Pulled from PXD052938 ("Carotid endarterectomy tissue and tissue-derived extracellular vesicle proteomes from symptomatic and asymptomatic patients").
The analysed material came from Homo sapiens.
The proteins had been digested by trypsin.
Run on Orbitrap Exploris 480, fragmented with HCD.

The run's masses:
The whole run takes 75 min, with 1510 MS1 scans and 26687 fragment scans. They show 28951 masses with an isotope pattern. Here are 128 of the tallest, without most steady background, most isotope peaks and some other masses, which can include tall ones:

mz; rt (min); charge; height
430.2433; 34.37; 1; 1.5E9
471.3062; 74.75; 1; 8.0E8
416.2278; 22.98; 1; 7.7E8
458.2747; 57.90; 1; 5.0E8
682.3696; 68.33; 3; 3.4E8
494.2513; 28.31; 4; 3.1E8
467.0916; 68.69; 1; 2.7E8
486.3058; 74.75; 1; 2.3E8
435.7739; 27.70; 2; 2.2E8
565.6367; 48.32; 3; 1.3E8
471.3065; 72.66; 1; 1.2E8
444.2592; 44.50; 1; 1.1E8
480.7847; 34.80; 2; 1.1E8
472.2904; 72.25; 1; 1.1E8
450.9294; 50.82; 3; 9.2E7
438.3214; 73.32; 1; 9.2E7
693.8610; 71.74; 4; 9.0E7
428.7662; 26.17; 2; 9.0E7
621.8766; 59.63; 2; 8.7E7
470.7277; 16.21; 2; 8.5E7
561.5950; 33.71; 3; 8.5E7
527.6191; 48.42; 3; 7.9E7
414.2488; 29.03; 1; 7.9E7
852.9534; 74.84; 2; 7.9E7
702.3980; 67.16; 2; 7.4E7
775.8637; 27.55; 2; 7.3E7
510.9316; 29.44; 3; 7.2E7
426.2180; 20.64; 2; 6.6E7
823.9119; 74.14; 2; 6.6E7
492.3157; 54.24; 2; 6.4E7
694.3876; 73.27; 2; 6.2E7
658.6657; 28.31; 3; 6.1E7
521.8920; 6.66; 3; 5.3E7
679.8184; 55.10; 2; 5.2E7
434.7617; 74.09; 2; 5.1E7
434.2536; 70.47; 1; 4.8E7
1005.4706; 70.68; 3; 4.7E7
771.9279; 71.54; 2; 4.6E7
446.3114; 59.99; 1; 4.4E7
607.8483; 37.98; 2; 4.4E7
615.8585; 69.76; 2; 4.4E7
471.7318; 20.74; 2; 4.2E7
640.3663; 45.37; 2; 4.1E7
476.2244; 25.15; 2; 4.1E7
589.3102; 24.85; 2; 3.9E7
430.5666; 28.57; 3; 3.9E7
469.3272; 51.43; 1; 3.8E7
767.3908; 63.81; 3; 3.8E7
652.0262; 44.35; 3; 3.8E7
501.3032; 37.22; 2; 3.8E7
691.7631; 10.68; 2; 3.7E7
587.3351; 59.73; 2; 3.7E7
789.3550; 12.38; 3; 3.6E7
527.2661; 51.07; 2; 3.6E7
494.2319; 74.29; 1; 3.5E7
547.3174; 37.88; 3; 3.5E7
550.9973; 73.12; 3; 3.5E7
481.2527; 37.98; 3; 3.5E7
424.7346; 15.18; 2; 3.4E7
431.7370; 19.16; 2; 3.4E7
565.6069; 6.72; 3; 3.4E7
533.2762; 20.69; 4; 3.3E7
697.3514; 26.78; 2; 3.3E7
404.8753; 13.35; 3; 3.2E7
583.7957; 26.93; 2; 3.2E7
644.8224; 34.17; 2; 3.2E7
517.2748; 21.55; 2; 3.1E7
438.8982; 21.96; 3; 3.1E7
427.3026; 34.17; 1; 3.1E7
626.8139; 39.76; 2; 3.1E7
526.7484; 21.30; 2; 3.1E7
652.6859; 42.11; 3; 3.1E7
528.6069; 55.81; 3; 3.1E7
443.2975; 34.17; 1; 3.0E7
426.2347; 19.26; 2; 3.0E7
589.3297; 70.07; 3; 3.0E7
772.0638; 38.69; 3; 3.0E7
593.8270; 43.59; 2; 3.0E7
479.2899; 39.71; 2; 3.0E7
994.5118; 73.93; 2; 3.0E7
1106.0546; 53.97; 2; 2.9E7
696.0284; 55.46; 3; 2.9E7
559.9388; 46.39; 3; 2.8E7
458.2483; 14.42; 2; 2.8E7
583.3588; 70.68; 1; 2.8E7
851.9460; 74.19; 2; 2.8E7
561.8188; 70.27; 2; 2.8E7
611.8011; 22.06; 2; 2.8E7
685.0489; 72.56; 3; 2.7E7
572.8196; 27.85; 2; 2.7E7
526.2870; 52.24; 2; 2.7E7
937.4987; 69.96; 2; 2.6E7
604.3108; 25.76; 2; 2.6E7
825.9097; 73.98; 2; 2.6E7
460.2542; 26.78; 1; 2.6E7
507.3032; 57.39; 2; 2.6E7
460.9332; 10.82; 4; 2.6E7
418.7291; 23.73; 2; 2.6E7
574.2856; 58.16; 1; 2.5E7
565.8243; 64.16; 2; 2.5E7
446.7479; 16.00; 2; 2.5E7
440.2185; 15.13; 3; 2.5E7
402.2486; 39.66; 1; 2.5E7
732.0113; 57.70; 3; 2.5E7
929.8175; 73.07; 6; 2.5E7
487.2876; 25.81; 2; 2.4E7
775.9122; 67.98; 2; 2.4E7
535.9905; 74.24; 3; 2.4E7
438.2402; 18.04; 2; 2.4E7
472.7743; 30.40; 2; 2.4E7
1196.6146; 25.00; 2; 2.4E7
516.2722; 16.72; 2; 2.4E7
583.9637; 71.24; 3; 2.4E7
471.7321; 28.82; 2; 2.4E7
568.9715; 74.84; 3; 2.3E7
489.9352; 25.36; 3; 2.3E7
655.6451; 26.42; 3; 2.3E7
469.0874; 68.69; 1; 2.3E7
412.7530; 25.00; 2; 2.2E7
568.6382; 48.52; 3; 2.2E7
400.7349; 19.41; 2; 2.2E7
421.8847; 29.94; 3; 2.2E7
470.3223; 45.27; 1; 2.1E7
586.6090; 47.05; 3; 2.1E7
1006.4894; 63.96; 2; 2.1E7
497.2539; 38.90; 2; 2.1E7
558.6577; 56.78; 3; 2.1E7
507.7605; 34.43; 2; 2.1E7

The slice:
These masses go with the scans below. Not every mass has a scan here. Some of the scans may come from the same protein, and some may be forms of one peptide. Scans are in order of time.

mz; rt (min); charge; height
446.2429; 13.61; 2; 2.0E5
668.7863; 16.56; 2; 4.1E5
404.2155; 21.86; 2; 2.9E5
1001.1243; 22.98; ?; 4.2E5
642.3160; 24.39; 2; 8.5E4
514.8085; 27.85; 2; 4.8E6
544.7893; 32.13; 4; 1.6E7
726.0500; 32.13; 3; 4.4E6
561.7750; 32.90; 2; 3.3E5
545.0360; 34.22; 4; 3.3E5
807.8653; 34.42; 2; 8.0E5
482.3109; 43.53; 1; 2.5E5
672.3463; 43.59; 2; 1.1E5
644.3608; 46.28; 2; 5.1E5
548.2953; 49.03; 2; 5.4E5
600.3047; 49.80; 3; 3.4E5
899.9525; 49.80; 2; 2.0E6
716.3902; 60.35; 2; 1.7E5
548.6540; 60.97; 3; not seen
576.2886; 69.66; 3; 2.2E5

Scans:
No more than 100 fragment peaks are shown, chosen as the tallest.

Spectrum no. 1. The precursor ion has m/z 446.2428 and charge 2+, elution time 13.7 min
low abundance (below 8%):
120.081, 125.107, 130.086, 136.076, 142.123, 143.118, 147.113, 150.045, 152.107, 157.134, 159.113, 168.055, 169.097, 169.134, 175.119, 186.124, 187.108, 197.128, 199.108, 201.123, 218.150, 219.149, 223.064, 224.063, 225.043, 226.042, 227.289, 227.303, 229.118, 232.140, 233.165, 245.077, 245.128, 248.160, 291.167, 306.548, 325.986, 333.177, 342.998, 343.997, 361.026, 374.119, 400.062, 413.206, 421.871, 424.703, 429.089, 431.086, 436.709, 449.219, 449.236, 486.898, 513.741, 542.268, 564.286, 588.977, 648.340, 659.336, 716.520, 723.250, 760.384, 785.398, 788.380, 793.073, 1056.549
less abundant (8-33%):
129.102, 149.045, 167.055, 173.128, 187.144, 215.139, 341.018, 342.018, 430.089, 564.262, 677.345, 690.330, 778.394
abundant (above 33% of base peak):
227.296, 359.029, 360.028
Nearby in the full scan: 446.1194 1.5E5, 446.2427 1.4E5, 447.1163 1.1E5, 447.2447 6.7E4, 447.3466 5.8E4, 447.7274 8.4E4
Annotation: 147.113 (y1 +K), 248.160 (y2 +T), 449.236 (y4 +SN), 564.262 (y5 +D), 677.345 (y6 +L), 778.394 (y7 +T), 215.139 (b2 +LT), 129.102 (y1-H2O), 130.086 (y1-NH3), 659.336 (y6-H2O), 760.384 (y7-H2O), 197.128 (b2-H2O), 187.144 (a2)
Leading candidate: LTLDSNTK [99%]

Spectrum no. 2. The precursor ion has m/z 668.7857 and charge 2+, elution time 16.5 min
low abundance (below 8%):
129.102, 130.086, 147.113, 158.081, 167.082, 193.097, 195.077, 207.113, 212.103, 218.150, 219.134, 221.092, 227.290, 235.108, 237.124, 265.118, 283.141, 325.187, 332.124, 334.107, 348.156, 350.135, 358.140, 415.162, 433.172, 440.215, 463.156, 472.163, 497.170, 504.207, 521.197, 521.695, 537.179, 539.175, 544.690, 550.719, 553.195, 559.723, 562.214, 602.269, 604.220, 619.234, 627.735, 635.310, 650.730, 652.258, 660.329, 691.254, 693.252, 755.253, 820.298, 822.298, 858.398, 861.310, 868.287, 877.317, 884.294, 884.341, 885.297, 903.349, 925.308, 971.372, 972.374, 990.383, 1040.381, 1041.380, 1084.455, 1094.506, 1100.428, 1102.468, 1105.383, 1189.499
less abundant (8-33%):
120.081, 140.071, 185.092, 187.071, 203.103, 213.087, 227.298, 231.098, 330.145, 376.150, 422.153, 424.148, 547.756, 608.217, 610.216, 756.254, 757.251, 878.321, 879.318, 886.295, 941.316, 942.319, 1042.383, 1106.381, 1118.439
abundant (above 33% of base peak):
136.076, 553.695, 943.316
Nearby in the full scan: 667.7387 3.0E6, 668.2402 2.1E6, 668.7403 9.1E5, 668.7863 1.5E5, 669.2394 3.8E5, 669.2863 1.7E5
Annotation: 219.134 (y2 +IS), 858.398 (y8), 1102.468 (y10 +DE), 1189.499 (y11 +S), 235.108 (b2 +FS), 350.135 (b3 +D), 903.349 (b8), 990.383 (b9 +S), 1118.439 (b10 +Q), 559.723 (b10²⁺), 1084.455 (y10-H2O), 332.124 (b3-H2O), 619.234 (b6-H2O), 972.374 (b9-H2O), 1100.428 (b10-H2O), 550.719 (b10-H2O²⁺), 207.113 (a2), 120.081 (immonium F)
Leading candidate: FSDEGTHESQIS [90%]

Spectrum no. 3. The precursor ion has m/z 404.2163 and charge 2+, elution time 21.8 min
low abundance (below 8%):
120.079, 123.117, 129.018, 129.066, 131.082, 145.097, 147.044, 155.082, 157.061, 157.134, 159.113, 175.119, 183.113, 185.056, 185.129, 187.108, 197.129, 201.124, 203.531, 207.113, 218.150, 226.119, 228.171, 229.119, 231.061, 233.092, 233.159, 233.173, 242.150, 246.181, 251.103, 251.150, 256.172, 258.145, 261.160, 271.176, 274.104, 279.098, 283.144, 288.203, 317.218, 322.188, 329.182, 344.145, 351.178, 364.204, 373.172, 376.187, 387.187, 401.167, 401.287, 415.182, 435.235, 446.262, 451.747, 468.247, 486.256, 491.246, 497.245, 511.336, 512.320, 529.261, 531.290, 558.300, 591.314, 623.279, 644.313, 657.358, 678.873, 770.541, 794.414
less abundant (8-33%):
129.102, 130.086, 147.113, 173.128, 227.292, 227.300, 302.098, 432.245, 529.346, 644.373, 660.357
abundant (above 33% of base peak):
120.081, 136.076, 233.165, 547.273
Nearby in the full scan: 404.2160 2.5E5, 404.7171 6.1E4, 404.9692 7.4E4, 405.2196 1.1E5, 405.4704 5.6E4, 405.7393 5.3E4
Annotation: 147.113 (y1 +K), 246.181 (y2 +V), 317.218 (y3 +A), 432.245 (y4 +D), 547.273 (y5 +D), 660.357 (y6 +I), 261.160 (b2 +FI), 376.187 (b3 +D), 129.102 (y1-H2O), 130.086 (y1-NH3), 228.171 (y2-H2O), 529.261 (y5-H2O), 233.165 (a2), 201.124 (int ID-CO), 229.119 (int ID), 231.061 (int DD), 302.098 (int DDA), 344.145 (int IDD), 401.167 (int DDAV), 415.182 (int IDDA), 120.081 (immonium F)
Leading candidate: FIDDAVK [99%]

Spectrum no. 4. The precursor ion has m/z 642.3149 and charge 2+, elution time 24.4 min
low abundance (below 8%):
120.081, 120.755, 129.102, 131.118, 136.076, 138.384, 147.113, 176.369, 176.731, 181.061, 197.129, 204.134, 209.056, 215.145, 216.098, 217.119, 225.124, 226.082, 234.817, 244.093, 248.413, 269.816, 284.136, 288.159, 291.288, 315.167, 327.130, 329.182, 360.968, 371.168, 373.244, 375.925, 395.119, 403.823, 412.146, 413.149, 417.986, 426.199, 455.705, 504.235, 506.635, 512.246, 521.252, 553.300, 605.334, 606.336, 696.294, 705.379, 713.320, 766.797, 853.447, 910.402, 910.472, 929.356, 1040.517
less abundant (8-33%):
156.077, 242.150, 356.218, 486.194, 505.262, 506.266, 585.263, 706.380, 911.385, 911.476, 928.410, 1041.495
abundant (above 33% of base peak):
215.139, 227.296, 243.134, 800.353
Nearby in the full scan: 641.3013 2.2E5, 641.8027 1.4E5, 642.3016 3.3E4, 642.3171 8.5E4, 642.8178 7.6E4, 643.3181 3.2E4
Annotation: 156.077 (y1 +H), 284.136 (y2 +Q), 371.168 (y3 +S), 486.194 (y4 +D), 585.263 (y5 +V), 713.320 (y6 +Q), 800.353 (y7 +S), 928.410 (y8 +Q), 1041.495 (y9 +I), 521.252 (y9²⁺), 243.134 (b2 +LE), 356.218 (b3 +I), 696.294 (y6-NH3), 910.402 (y8-H2O), 911.385 (y8-NH3), 455.705 (y8-H2O²⁺), 512.246 (y9-H2O²⁺), 225.124 (b2-H2O), 553.300 (b5-H2O), 215.139 (a2), 216.098 (int QS), 242.150 (int IQ), 315.167 (int SQV), 329.182 (int IQS)
Leading candidate: LEIQSQVDSQH [99%]

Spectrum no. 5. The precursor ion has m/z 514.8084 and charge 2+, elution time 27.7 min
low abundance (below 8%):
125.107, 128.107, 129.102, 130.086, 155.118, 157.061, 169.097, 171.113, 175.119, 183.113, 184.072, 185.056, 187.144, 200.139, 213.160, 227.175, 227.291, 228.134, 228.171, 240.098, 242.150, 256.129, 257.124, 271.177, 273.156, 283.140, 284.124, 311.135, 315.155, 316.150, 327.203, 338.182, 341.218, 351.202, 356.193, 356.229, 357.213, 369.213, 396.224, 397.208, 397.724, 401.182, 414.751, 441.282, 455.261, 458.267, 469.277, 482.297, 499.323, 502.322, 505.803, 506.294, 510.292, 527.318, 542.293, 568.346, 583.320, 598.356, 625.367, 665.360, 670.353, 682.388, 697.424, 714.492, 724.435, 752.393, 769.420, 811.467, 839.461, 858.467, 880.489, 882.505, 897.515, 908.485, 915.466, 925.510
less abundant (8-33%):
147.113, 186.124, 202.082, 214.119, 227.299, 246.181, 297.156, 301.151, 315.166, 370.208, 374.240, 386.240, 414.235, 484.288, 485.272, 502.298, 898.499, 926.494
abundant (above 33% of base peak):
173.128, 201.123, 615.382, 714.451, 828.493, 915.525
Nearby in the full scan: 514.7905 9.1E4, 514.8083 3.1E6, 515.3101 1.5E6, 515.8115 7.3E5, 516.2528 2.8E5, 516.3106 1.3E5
Annotation: 147.113 (y1 +K), 246.181 (y2 +V), 374.240 (y3 +Q), 502.298 (y4 +Q), 615.382 (y5 +L), 714.451 (y6 +V), 828.493 (y7 +N), 414.751 (y7²⁺), 915.525 (y8 +S), 458.267 (y8²⁺), 201.123 (b2 +LS), 315.166 (b3 +N), 414.235 (b4 +V), 527.318 (b5 +L), 882.505 (b8 +QQV), 129.102 (y1-H2O), 130.086 (y1-NH3), 228.171 (y2-H2O), 356.229 (y3-H2O), 357.213 (y3-NH3), 484.288 (y4-H2O), 485.272 (y4-NH3), 598.356 (y5-NH3), 697.424 (y6-NH3), 811.467 (y7-NH3), 897.515 (y8-H2O), 898.499 (y8-NH3), 183.113 (b2-H2O), 297.156 (b3-H2O), 396.224 (b4-H2O), 397.208 (b4-NH3), 510.292 (b5-NH3), 173.128 (a2), 386.240 (a4), 499.323 (a5), 505.803 (parent-H2O²⁺), 506.294 (parent-NH3²⁺), 184.072 (int SN-H2O), 186.124 (int NV-CO), 200.139 (int QV-CO), 202.082 (int SN), 213.160 (int VL), 214.119 (int NV), 228.134 (int QV), 242.150 (int LQ), 257.124 (int QQ), 283.140 (int SNV-H2O), 301.151 (int SNV), 327.203 (int NVL), 341.218 (int VLQ), 356.193 (int QQV), 370.208 (int LQQ), 455.261 (int NVLQ), 469.277 (int VLQQ)
Leading candidate: LSNVLQQVK [99%]

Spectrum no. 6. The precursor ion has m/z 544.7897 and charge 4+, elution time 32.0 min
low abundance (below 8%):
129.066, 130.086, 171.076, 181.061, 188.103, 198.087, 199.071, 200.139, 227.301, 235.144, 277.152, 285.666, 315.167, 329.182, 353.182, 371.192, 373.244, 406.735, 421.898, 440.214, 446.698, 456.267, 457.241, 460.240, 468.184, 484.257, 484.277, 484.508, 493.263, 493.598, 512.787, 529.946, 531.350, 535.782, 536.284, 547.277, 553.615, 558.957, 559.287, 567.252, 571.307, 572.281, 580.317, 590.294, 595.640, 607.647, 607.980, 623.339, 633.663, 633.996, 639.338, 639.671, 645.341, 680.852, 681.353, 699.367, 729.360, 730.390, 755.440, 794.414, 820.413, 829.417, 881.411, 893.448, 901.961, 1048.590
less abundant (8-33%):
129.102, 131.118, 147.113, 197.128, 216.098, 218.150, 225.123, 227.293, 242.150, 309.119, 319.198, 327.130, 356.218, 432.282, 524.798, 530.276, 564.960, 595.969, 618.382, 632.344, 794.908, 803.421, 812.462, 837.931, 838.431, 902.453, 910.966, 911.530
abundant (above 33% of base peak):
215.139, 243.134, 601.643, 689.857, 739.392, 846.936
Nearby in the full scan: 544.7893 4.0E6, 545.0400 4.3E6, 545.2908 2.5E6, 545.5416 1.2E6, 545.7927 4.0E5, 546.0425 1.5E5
Compared with scan 4, this peptide measures about 892.51 Da heavier. Shared peaks include that scan's b2 and b3. Moved by the same mass: scan 4's y1 to 1048.590 (y10 here).
Annotation: 147.113 (y1 +K), 218.150 (y2 +A), 319.198 (y3 +T), 432.282 (y4 +L), 531.350 (y5 +V), 618.382 (y6 +S), 755.440 (y7 +H), 812.462 (y8 +G), 406.735 (y8²⁺), 911.530 (y9 +V), 456.267 (y9²⁺), 1048.590 (y10 +H), 524.798 (y10²⁺), 632.344 (y12²⁺ +SQ), 421.898 (y12³⁺), 689.857 (y13²⁺ +D), 460.240 (y13³⁺), 739.392 (y14²⁺ +V), 493.263 (y14³⁺), 803.421 (y15²⁺ +Q), 846.936 (y16²⁺ +S), 564.960 (y16³⁺), 910.966 (y17²⁺ +Q), 607.647 (y17³⁺), 645.341 (y18³⁺ +I), 484.257 (y18⁴⁺), 243.134 (b2 +LE), 356.218 (b3 +I), 484.277 (b4 +Q), 571.307 (b5 +S), 699.367 (b6 +Q), 129.102 (y1-H2O), 130.086 (y1-NH3), 200.139 (y2-H2O), 580.317 (y11-NH3²⁺), 623.339 (y12-H2O²⁺), 680.852 (y13-H2O²⁺), 730.390 (y14-H2O²⁺), 794.414 (y15-H2O²⁺), 794.908 (y15-NH3²⁺), 837.931 (y16-H2O²⁺), 838.431 (y16-NH3²⁺), 901.961 (y17-H2O²⁺), 902.453 (y17-NH3²⁺), 225.123 (b2-H2O), 681.353 (b6-H2O), 215.139 (a2), 188.103 (int QS-CO), 198.087 (int QS-H2O), 216.098 (int QS), 242.150 (int IQ), 315.167 (int SQV), 329.182 (int IQS), 353.182 (int EIQ-H2O), 371.192 (int EIQ), 457.241 (int IQSQ), 468.184 (int DSQH), 484.508 (y18⁴⁺ 13C), 493.598 (y14³⁺ 13C), 607.980 (y17³⁺ 13C)
Leading candidate: LEIQSQVDSQHVGHSVLTAK [99%]

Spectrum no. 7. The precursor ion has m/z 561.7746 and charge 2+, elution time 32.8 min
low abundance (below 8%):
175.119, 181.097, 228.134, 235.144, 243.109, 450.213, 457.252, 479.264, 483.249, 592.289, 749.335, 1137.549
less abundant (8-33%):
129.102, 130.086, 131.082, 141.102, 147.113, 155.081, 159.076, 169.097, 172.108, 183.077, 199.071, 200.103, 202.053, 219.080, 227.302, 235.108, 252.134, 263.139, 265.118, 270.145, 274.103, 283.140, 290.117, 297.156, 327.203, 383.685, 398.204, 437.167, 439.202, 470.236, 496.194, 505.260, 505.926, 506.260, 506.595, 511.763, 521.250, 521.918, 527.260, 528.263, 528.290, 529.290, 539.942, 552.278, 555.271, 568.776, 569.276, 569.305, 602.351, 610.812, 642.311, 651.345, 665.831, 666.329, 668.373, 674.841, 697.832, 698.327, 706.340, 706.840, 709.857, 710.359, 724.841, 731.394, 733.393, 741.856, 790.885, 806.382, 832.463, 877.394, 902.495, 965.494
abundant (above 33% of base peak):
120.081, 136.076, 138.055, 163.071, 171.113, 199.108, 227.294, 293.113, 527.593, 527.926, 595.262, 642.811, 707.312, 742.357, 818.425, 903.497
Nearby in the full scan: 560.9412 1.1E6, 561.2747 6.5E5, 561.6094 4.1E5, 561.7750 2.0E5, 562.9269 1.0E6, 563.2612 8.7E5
Annotation: 163.071 (y2 +SG), 569.305 (b5), 668.373 (b6 +V), 274.103 (y3-H2O), 437.167 (y4-H2O), 439.202 (b4-NH3), 552.278 (b5-NH3), 651.345 (b6-NH3), 136.076 (immonium Y)
Leading candidate: VNQNLVYESG [70%]

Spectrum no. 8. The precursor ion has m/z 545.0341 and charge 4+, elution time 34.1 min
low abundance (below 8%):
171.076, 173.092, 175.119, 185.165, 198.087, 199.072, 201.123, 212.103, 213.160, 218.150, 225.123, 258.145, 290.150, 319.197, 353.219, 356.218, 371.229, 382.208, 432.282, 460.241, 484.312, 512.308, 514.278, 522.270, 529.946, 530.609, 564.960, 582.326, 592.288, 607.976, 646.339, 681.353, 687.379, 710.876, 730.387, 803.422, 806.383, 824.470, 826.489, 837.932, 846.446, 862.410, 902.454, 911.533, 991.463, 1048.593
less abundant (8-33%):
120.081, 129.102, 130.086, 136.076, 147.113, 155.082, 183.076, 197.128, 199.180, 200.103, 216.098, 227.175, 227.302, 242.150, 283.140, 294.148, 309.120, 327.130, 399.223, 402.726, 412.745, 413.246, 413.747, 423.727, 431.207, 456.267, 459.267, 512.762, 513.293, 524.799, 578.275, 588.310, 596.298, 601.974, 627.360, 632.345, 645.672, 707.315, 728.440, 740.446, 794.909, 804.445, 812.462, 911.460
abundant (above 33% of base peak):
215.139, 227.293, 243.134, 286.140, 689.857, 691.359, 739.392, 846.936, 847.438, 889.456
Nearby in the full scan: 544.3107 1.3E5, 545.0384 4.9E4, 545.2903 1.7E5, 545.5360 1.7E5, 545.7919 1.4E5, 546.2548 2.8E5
Relative to scan 6, this peptide measures about 0.98 Da heavier. Recurring here: that scan's y10²⁺, y12²⁺, y13²⁺, y13³⁺, y14²⁺, y15²⁺, y16²⁺ and y16³⁺. Moved by the same mass, divided by the ion's charge: scan 6's y17²⁺ to 911.460, y17³⁺ to 607.976, y18³⁺ to 645.672.
Annotation: 147.113 (y1 +K), 218.150 (y2 +A), 319.197 (y3 +T), 432.282 (y4 +L), 812.462 (y8), 911.533 (y9 +V), 456.267 (y9²⁺), 1048.593 (y10 +H), 524.799 (y10²⁺), 632.345 (y12²⁺ +SQ), 689.857 (y13²⁺ +D), 460.241 (y13³⁺), 739.392 (y14²⁺ +V), 803.422 (y15²⁺ +Q), 846.936 (y16²⁺ +S), 564.960 (y16³⁺), 911.460 (y17²⁺ +Q[+0.9840]), 607.976 (y17³⁺), 645.672 (y18³⁺ +I), 243.134 (b2 +LE), 356.218 (b3 +I), 129.102 (y1-H2O), 130.086 (y1-NH3), 201.123 (y2-NH3), 730.387 (y14-H2O²⁺), 794.909 (y15-NH3²⁺), 837.932 (y16-H2O²⁺), 902.454 (y17-H2O²⁺), 225.123 (b2-H2O), 215.139 (a2), 847.438 (y16²⁺ 13C)
Leading candidate: LEIQ[+0.9840]SQVDSQHVGHSVLTAK [85%] or LEIQSQ[+0.9840]VDSQHVGHSVLTAK [5%]

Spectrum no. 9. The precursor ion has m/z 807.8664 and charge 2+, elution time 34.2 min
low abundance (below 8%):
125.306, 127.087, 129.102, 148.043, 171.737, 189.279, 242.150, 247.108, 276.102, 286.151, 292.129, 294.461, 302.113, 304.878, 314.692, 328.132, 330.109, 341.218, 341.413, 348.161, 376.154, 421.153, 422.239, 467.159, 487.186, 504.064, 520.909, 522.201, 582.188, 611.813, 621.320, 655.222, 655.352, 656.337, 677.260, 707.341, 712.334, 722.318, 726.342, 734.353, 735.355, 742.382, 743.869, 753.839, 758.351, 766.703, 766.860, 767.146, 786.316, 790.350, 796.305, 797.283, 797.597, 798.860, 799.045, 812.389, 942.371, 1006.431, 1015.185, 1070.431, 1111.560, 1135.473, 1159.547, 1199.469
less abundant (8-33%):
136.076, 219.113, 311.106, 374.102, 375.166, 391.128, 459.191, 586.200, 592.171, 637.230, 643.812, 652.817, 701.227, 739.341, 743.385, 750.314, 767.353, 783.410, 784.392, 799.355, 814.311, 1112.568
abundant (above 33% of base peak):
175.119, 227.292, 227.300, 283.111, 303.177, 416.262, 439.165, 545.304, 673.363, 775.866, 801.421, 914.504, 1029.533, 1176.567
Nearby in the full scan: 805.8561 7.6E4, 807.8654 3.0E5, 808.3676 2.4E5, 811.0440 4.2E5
Annotation: 175.119 (y1 +R), 303.177 (y2 +Q), 416.262 (y3 +L), 545.304 (y4 +E), 673.363 (y5 +Q), 801.421 (y6 +Q), 914.504 (y7 +I), 1029.533 (y8 +D), 1176.567 (y9 +M[+15.9949]), 652.817 (y10²⁺ +Q), 734.353 (y11²⁺ +Y), 311.106 (b2 +M[+15.9949]Y), 439.165 (b3 +Q), 586.200 (b4 +M[+15.9949]), 701.227 (b5 +D), 814.311 (b6 +I), 942.371 (b7 +Q), 1070.431 (b8 +Q), 1199.469 (b9 +E), 286.151 (y2-NH3), 655.352 (y5-H2O), 656.337 (y5-NH3), 783.410 (y6-H2O), 784.392 (y6-NH3), 1112.568 (y9-CH4SO), 1159.547 (y9-NH3), 643.812 (y10-H2O²⁺), 247.108 (b2-CH4SO), 375.166 (b3-CH4SO), 421.153 (b3-H2O), 522.201 (b4-CH4SO), 637.230 (b5-CH4SO), 750.314 (b6-CH4SO), 796.305 (b6-H2O), 797.283 (b6-NH3), 1006.431 (b8-CH4SO), 1135.473 (b9-CH4SO), 283.111 (a2), 786.316 (a6), 775.866 (parent-CH4SO²⁺), 798.860 (parent-H2O²⁺), 799.355 (parent-NH3²⁺), 242.150 (int IQ), 276.102 (int QM[+15.9949]), 292.129 (int YQ), 376.154 (int M[+15.9949]DI), 391.128 (int QM[+15.9949]D), 136.076 (immonium Y)
Leading candidate: M[+15.9949]YQM[+15.9949]DIQQELQR [99%]

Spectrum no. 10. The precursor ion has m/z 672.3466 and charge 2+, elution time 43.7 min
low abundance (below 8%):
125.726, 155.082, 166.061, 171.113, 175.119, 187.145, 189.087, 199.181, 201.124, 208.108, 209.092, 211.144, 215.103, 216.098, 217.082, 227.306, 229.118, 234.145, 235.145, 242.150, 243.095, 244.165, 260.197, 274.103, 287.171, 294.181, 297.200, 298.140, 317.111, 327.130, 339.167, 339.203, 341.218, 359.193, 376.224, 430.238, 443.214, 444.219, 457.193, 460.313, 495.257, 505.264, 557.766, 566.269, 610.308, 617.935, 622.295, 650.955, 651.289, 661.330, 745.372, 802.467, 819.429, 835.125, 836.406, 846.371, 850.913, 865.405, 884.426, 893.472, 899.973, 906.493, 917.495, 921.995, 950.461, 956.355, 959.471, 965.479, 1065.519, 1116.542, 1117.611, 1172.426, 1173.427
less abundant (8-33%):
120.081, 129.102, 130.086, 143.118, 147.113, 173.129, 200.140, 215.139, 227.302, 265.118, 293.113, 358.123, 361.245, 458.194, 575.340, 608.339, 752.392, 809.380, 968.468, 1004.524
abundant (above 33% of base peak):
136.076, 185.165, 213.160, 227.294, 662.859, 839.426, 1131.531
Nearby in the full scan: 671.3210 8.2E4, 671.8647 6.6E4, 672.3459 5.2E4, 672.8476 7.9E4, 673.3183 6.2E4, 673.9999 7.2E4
Annotation: 147.113 (y1 +K), 234.145 (y2 +S), 495.257 (y4 +NF), 608.339 (y5 +L), 752.392 (y7 +GS), 839.426 (y8 +S), 968.468 (y9 +E), 1131.531 (y10 +Y), 566.269 (y10²⁺), 213.160 (b2 +LV), 376.224 (b3 +Y), 505.264 (b4 +E), 129.102 (y1-H2O), 130.086 (y1-NH3), 950.461 (y9-H2O), 185.165 (a2), 274.103 (int ESG), 120.081 (immonium F), 136.076 (immonium Y)
Leading candidate: LVYESGSLNFSK [99%]

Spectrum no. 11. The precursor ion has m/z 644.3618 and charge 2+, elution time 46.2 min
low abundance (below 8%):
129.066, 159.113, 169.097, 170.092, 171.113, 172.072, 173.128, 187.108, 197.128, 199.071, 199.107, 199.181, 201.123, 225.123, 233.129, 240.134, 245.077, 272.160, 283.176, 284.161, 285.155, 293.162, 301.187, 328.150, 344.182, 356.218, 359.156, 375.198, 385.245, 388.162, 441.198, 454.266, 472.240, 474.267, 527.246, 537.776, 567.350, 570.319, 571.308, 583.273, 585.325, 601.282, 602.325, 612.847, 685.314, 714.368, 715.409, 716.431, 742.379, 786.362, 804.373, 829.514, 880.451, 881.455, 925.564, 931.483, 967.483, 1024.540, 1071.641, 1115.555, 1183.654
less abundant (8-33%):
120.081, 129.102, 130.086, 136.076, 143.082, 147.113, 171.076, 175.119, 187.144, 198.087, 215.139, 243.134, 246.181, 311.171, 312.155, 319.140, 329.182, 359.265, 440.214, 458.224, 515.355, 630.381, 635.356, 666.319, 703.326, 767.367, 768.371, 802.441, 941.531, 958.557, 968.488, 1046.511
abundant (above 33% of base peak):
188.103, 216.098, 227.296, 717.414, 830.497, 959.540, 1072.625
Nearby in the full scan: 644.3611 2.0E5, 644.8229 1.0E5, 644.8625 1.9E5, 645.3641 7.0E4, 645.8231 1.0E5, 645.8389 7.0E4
Annotation: 147.113 (y1 +K), 246.181 (y2 +V), 359.265 (y3 +I), 515.355 (y5 +GV), 630.381 (y6 +N[+0.9840]), 717.414 (y7 +S), 830.497 (y8 +L), 959.540 (y9 +E), 1072.625 (y10 +L), 216.098 (b2 +NT), 329.182 (b3 +L), 458.224 (b4 +E), 571.308 (b5 +L), 129.102 (y1-H2O), 130.086 (y1-NH3), 941.531 (y9-H2O), 198.087 (b2-H2O), 199.071 (b2-NH3), 311.171 (b3-H2O), 312.155 (b3-NH3), 440.214 (b4-H2O), 441.198 (b4-NH3), 1024.540 (b10-H2O), 188.103 (a2), 301.187 (a3), 635.356 (parent-H2O²⁺), 173.128 (int LS-CO), 187.144 (int TL-CO), 197.128 (int TL-H2O), 201.123 (int LS), 215.139 (int TL), 225.123 (int LE-H2O), 243.134 (int LE), 344.182 (int TLE), 356.218 (int LEL), 359.156 (int SN[+0.9840]GV)
Leading candidate: NTLELSN[+0.9840]GVIVK [99%]

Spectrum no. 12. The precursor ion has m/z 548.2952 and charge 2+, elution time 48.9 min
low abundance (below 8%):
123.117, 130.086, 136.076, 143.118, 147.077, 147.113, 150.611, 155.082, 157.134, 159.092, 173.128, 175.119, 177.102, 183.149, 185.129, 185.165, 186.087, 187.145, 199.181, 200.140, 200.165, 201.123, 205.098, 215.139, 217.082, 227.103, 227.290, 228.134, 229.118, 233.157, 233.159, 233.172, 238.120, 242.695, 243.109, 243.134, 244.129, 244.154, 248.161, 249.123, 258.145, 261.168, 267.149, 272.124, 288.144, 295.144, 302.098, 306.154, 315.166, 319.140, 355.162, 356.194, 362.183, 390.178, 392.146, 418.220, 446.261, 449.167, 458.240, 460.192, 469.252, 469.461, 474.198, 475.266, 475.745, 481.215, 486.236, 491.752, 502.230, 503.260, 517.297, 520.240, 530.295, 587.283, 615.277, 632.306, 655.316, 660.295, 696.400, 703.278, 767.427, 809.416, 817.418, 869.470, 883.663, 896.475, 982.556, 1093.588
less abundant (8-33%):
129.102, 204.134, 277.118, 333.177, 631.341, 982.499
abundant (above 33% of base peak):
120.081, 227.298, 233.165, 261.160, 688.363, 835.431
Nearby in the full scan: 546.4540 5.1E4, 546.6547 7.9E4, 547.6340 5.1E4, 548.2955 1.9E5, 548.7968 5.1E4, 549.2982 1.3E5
Annotation: 147.113 (y1 +K), 204.134 (y2 +G), 333.177 (y3 +E), 446.261 (y4 +I), 517.297 (y5 +A), 631.341 (y6 +N), 688.363 (y7 +G), 835.431 (y8 +F), 418.220 (y8²⁺), 982.499 (y9 +F), 491.752 (y9²⁺), 261.160 (b2 +LF), 129.102 (y1-H2O), 130.086 (y1-NH3), 315.166 (y3-H2O), 817.418 (y8-H2O), 233.165 (a2), 157.134 (int AI-CO), 177.102 (int FG-CO), 185.129 (int AI), 186.087 (int NA), 205.098 (int FG), 215.139 (int IE-CO), 243.109 (int GNA), 243.134 (int IE), 267.149 (int FF-CO), 295.144 (int FF), 319.140 (int FGN), 356.194 (int GNAI), 390.178 (int FGNA), 120.081 (immonium F)
Leading candidate: LFFGNAIEGK [99%]

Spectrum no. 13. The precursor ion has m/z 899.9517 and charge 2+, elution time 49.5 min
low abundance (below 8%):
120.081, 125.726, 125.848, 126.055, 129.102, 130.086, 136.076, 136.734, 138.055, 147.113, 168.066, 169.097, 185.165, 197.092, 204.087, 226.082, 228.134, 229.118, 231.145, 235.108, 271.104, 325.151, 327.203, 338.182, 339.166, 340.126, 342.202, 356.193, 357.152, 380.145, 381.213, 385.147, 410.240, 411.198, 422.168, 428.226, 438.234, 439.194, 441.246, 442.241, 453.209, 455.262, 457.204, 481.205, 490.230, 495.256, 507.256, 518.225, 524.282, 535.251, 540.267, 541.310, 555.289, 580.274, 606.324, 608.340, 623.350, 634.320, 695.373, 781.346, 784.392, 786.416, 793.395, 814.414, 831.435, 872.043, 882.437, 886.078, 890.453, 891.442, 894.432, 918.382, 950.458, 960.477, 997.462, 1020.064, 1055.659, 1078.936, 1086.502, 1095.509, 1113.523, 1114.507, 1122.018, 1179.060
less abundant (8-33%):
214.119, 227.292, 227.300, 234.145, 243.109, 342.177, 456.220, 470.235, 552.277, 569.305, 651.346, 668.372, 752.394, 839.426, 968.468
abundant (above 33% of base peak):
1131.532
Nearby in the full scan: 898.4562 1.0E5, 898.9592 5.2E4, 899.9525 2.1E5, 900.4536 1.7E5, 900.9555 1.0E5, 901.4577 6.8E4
Against scan 10, this peptide measures about 455.21 Da heavier. The peaks in common include scan 10's y1, y2, y4, y5, y7, y8, y9 and y10. Shifted by that mass: scan 10's b2 to 668.372 (b6 here), b3 to 831.435 (b7 here), b4 to 960.477 (b8 here).
Annotation: 147.113 (y1 +K), 234.145 (y2 +S), 381.213 (y3 +F), 495.256 (y4 +N), 608.340 (y5 +L), 695.373 (y6 +S), 752.394 (y7 +G), 839.426 (y8 +S), 968.468 (y9 +E), 1131.532 (y10 +Y), 793.395 (y14²⁺), 214.119 (b2 +VN), 342.177 (b3 +Q), 456.220 (b4 +N), 569.305 (b5 +L), 668.372 (b6 +V), 831.435 (b7 +Y), 960.477 (b8 +E), 129.102 (y1-H2O), 130.086 (y1-NH3), 950.458 (y9-H2O), 1113.523 (y10-H2O), 1114.507 (y10-NH3), 784.392 (y14-H2O²⁺), 197.092 (b2-NH3), 325.151 (b3-NH3), 439.194 (b4-NH3), 552.277 (b5-NH3), 651.346 (b6-NH3), 814.414 (b7-NH3), 428.226 (a4), 541.310 (a5), 891.442 (parent-NH3²⁺), 228.134 (int NL), 235.108 (int FS), 243.109 (int NQ), 327.203 (int NLV), 356.193 (int QNL), 357.152 (int NQN), 380.145 (int YES), 455.262 (int QNLV), 470.235 (int NQNL), 120.081 (immonium F), 136.076 (immonium Y)
Leading candidate: VNQNLVYESGSLNFSK [99%]

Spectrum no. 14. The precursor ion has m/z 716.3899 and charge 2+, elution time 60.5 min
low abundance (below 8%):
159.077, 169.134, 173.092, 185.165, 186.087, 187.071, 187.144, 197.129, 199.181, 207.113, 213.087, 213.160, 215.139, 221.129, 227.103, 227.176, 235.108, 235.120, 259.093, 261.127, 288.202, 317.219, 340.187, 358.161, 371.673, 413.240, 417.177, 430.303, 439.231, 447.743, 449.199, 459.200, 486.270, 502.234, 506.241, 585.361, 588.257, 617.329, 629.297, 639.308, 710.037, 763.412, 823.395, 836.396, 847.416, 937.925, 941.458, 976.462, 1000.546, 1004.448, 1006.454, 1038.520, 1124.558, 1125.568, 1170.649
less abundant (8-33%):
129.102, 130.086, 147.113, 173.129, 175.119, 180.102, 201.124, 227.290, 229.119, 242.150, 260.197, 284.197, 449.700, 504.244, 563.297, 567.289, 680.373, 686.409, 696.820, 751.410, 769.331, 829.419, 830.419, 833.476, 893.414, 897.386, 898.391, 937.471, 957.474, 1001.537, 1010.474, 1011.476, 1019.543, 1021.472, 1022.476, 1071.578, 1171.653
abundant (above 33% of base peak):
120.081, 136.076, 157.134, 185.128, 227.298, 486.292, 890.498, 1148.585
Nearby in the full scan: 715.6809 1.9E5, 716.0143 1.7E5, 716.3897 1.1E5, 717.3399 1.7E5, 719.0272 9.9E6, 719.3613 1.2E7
Annotation: 147.113 (y1 +K), 260.197 (y2 +I), 486.292 (y4 +PE), 585.361 (y5 +V), 686.409 (y6 +T), 833.476 (y7 +F), 890.498 (y8 +G), 1019.543 (y9 +Q[+0.9840]), 1148.585 (y10 +E), 185.128 (b2 +AL), 284.197 (b3 +V), 413.240 (b4 +E), 847.416 (b8), 129.102 (y1-H2O), 130.086 (y1-NH3), 1001.537 (y9-H2O), 157.134 (a2), 340.187 (int PEI), 358.161 (int VEQ[+0.9840]), 120.081 (immonium F)
Leading candidate: ALVEQ[+0.9840]GFTVPEIK [99%]

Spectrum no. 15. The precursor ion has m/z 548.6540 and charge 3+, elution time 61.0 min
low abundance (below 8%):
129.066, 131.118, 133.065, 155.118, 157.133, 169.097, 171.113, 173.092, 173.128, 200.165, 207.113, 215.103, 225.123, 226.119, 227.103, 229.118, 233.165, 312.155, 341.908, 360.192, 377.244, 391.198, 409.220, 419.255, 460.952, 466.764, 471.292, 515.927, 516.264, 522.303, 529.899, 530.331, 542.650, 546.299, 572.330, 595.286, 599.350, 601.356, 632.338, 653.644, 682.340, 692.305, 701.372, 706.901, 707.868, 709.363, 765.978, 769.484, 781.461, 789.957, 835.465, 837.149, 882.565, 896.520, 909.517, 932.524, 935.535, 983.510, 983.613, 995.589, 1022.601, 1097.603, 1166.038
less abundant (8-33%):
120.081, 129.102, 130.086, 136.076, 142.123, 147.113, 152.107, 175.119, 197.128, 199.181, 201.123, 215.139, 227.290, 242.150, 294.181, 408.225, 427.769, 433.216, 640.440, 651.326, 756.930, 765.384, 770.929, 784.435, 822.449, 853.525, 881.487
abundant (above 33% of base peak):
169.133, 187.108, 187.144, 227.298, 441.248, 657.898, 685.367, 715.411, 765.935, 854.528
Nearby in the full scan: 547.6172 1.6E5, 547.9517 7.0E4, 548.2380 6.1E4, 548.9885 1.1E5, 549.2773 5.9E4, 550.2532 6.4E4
Annotation: 147.113 (y1 +K), 294.181 (y2 +F), 408.225 (y3 +N), 835.465 (y7), 932.524 (y8 +P), 466.764 (y8²⁺), 601.356 (y10²⁺ +RI), 657.898 (y11²⁺ +L), 715.411 (y12²⁺ +D), 765.935 (y13²⁺ +T), 215.139 (b2 +LT), 599.350 (b5 +DLR), 896.520 (b8 +IPS), 995.589 (b9 +V), 129.102 (y1-H2O), 130.086 (y1-NH3), 391.198 (y3-NH3), 632.338 (y5-NH3), 706.901 (y12-NH3²⁺), 756.930 (y13-H2O²⁺), 197.128 (b2-H2O), 312.155 (b3-H2O), 187.144 (a2), 542.650 (parent-H2O³⁺), 120.081 (immonium F)
Leading candidate: LTDLRIPSVQINFK [99%]

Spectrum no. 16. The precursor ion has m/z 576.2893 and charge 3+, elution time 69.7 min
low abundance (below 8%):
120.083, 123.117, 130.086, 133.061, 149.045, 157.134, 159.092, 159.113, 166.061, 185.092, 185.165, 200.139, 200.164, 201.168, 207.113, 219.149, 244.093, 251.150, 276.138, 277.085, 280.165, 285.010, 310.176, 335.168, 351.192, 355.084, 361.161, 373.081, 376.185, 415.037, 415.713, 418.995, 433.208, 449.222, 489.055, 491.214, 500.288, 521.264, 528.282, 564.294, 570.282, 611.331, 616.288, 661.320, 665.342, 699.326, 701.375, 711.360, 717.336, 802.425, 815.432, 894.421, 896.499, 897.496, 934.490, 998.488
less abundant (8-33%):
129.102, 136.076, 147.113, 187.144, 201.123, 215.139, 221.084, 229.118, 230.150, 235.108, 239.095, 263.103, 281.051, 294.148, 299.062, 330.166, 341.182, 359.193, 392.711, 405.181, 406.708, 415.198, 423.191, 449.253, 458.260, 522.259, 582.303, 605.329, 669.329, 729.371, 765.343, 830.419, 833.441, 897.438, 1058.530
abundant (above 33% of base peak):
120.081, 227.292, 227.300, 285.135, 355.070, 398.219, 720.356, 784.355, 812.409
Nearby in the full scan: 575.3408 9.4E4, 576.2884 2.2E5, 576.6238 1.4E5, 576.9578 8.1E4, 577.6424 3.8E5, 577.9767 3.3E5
Annotation: 147.113 (y1 +K), 294.148 (y2 +M[+15.9949]), 423.191 (y3 +E), 522.259 (y4 +V), 669.329 (y5 +F), 335.168 (y5²⁺), 784.355 (y6 +D), 897.438 (y7 +I), 449.222 (y7²⁺), 998.488 (y8 +T), 285.135 (b2 +FH), 398.219 (b3 +I), 582.303 (b5 +PS), 729.371 (b6 +F), 830.419 (b7 +T), 415.713 (b7²⁺), 1058.530 (b9 +ID), 129.102 (y1-H2O), 130.086 (y1-NH3), 230.150 (y2-CH4SO), 276.138 (y2-H2O), 359.193 (y3-CH4SO), 405.181 (y3-H2O), 458.260 (y4-CH4SO), 605.329 (y5-CH4SO), 720.356 (y6-CH4SO), 833.441 (y7-CH4SO), 934.490 (y8-CH4SO), 564.294 (b5-H2O), 711.360 (b6-H2O), 812.409 (b7-H2O), 406.708 (b7-H2O²⁺), 701.375 (a6), 802.425 (a7), 570.282 (parent-H2O³⁺), 185.092 (int PS), 187.144 (int TI-CO), 201.123 (int ID-CO), 207.113 (int SF-CO), 215.139 (int TI), 229.118 (int ID), 235.108 (int SF), 251.150 (int HI), 263.103 (int DF), 277.085 (int EM[+15.9949]), 330.166 (int TID), 376.185 (int IDF), 433.208 (int PSFT), 491.214 (int DFVE), 661.320 (int PSFTID), 120.081 (immonium F)
Leading candidate: FHIPSFTIDFVEM[+15.9949]K [99%]

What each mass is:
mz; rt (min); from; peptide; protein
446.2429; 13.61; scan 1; LTLDSNTK; APOB
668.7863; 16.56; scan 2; FSDEGTHESQIS; APOB
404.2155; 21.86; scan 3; FIDDAVK; APOB
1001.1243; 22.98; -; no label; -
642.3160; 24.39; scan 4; LEIQSQVDSQH; APOB
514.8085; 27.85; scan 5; LSNVLQQVK; APOB
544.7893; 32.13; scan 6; LEIQSQVDSQHVGHSVLTAK; APOB
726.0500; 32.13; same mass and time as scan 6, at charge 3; LEIQSQVDSQHVGHSVLTAK; APOB
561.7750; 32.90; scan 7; VNQNLVYESG (uncertain); APOB, if the peptide is right
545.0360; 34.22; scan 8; LEIQ[+0.9840]SQVDSQHVGHSVLTAK (site uncertain); APOB
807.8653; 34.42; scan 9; M[+15.9949]YQM[+15.9949]DIQQELQR; APOB
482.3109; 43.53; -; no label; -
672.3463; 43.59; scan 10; LVYESGSLNFSK; APOB
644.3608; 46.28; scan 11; NTLELSN[+0.9840]GVIVK; APOB
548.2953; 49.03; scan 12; LFFGNAIEGK; APOB
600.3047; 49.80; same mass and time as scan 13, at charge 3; VNQNLVYESGSLNFSK; APOB
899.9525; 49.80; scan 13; VNQNLVYESGSLNFSK; APOB
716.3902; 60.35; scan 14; ALVEQ[+0.9840]GFTVPEIK; APOB
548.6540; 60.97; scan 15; LTDLRIPSVQINFK; APOB
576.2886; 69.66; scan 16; FHIPSFTIDFVEM[+15.9949]K; APOB

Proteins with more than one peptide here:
- Scans 1, 2, 3, 4, 5, 6, 8, 9, 10, 11, 12, 13, 14, 15 and 16: 14 peptides of Apolipoprotein B-100 (APOB, P04114). These scans cover residues 2377-2385, 2396-2402, 2523-2534, 2579-2591, 2621-2634, 2656-2669, 2844-2853, 2865-2876, 2881-2888, 2936-2947 and 2970-3005 of its 4563 residues. Scan 7 may belong here too.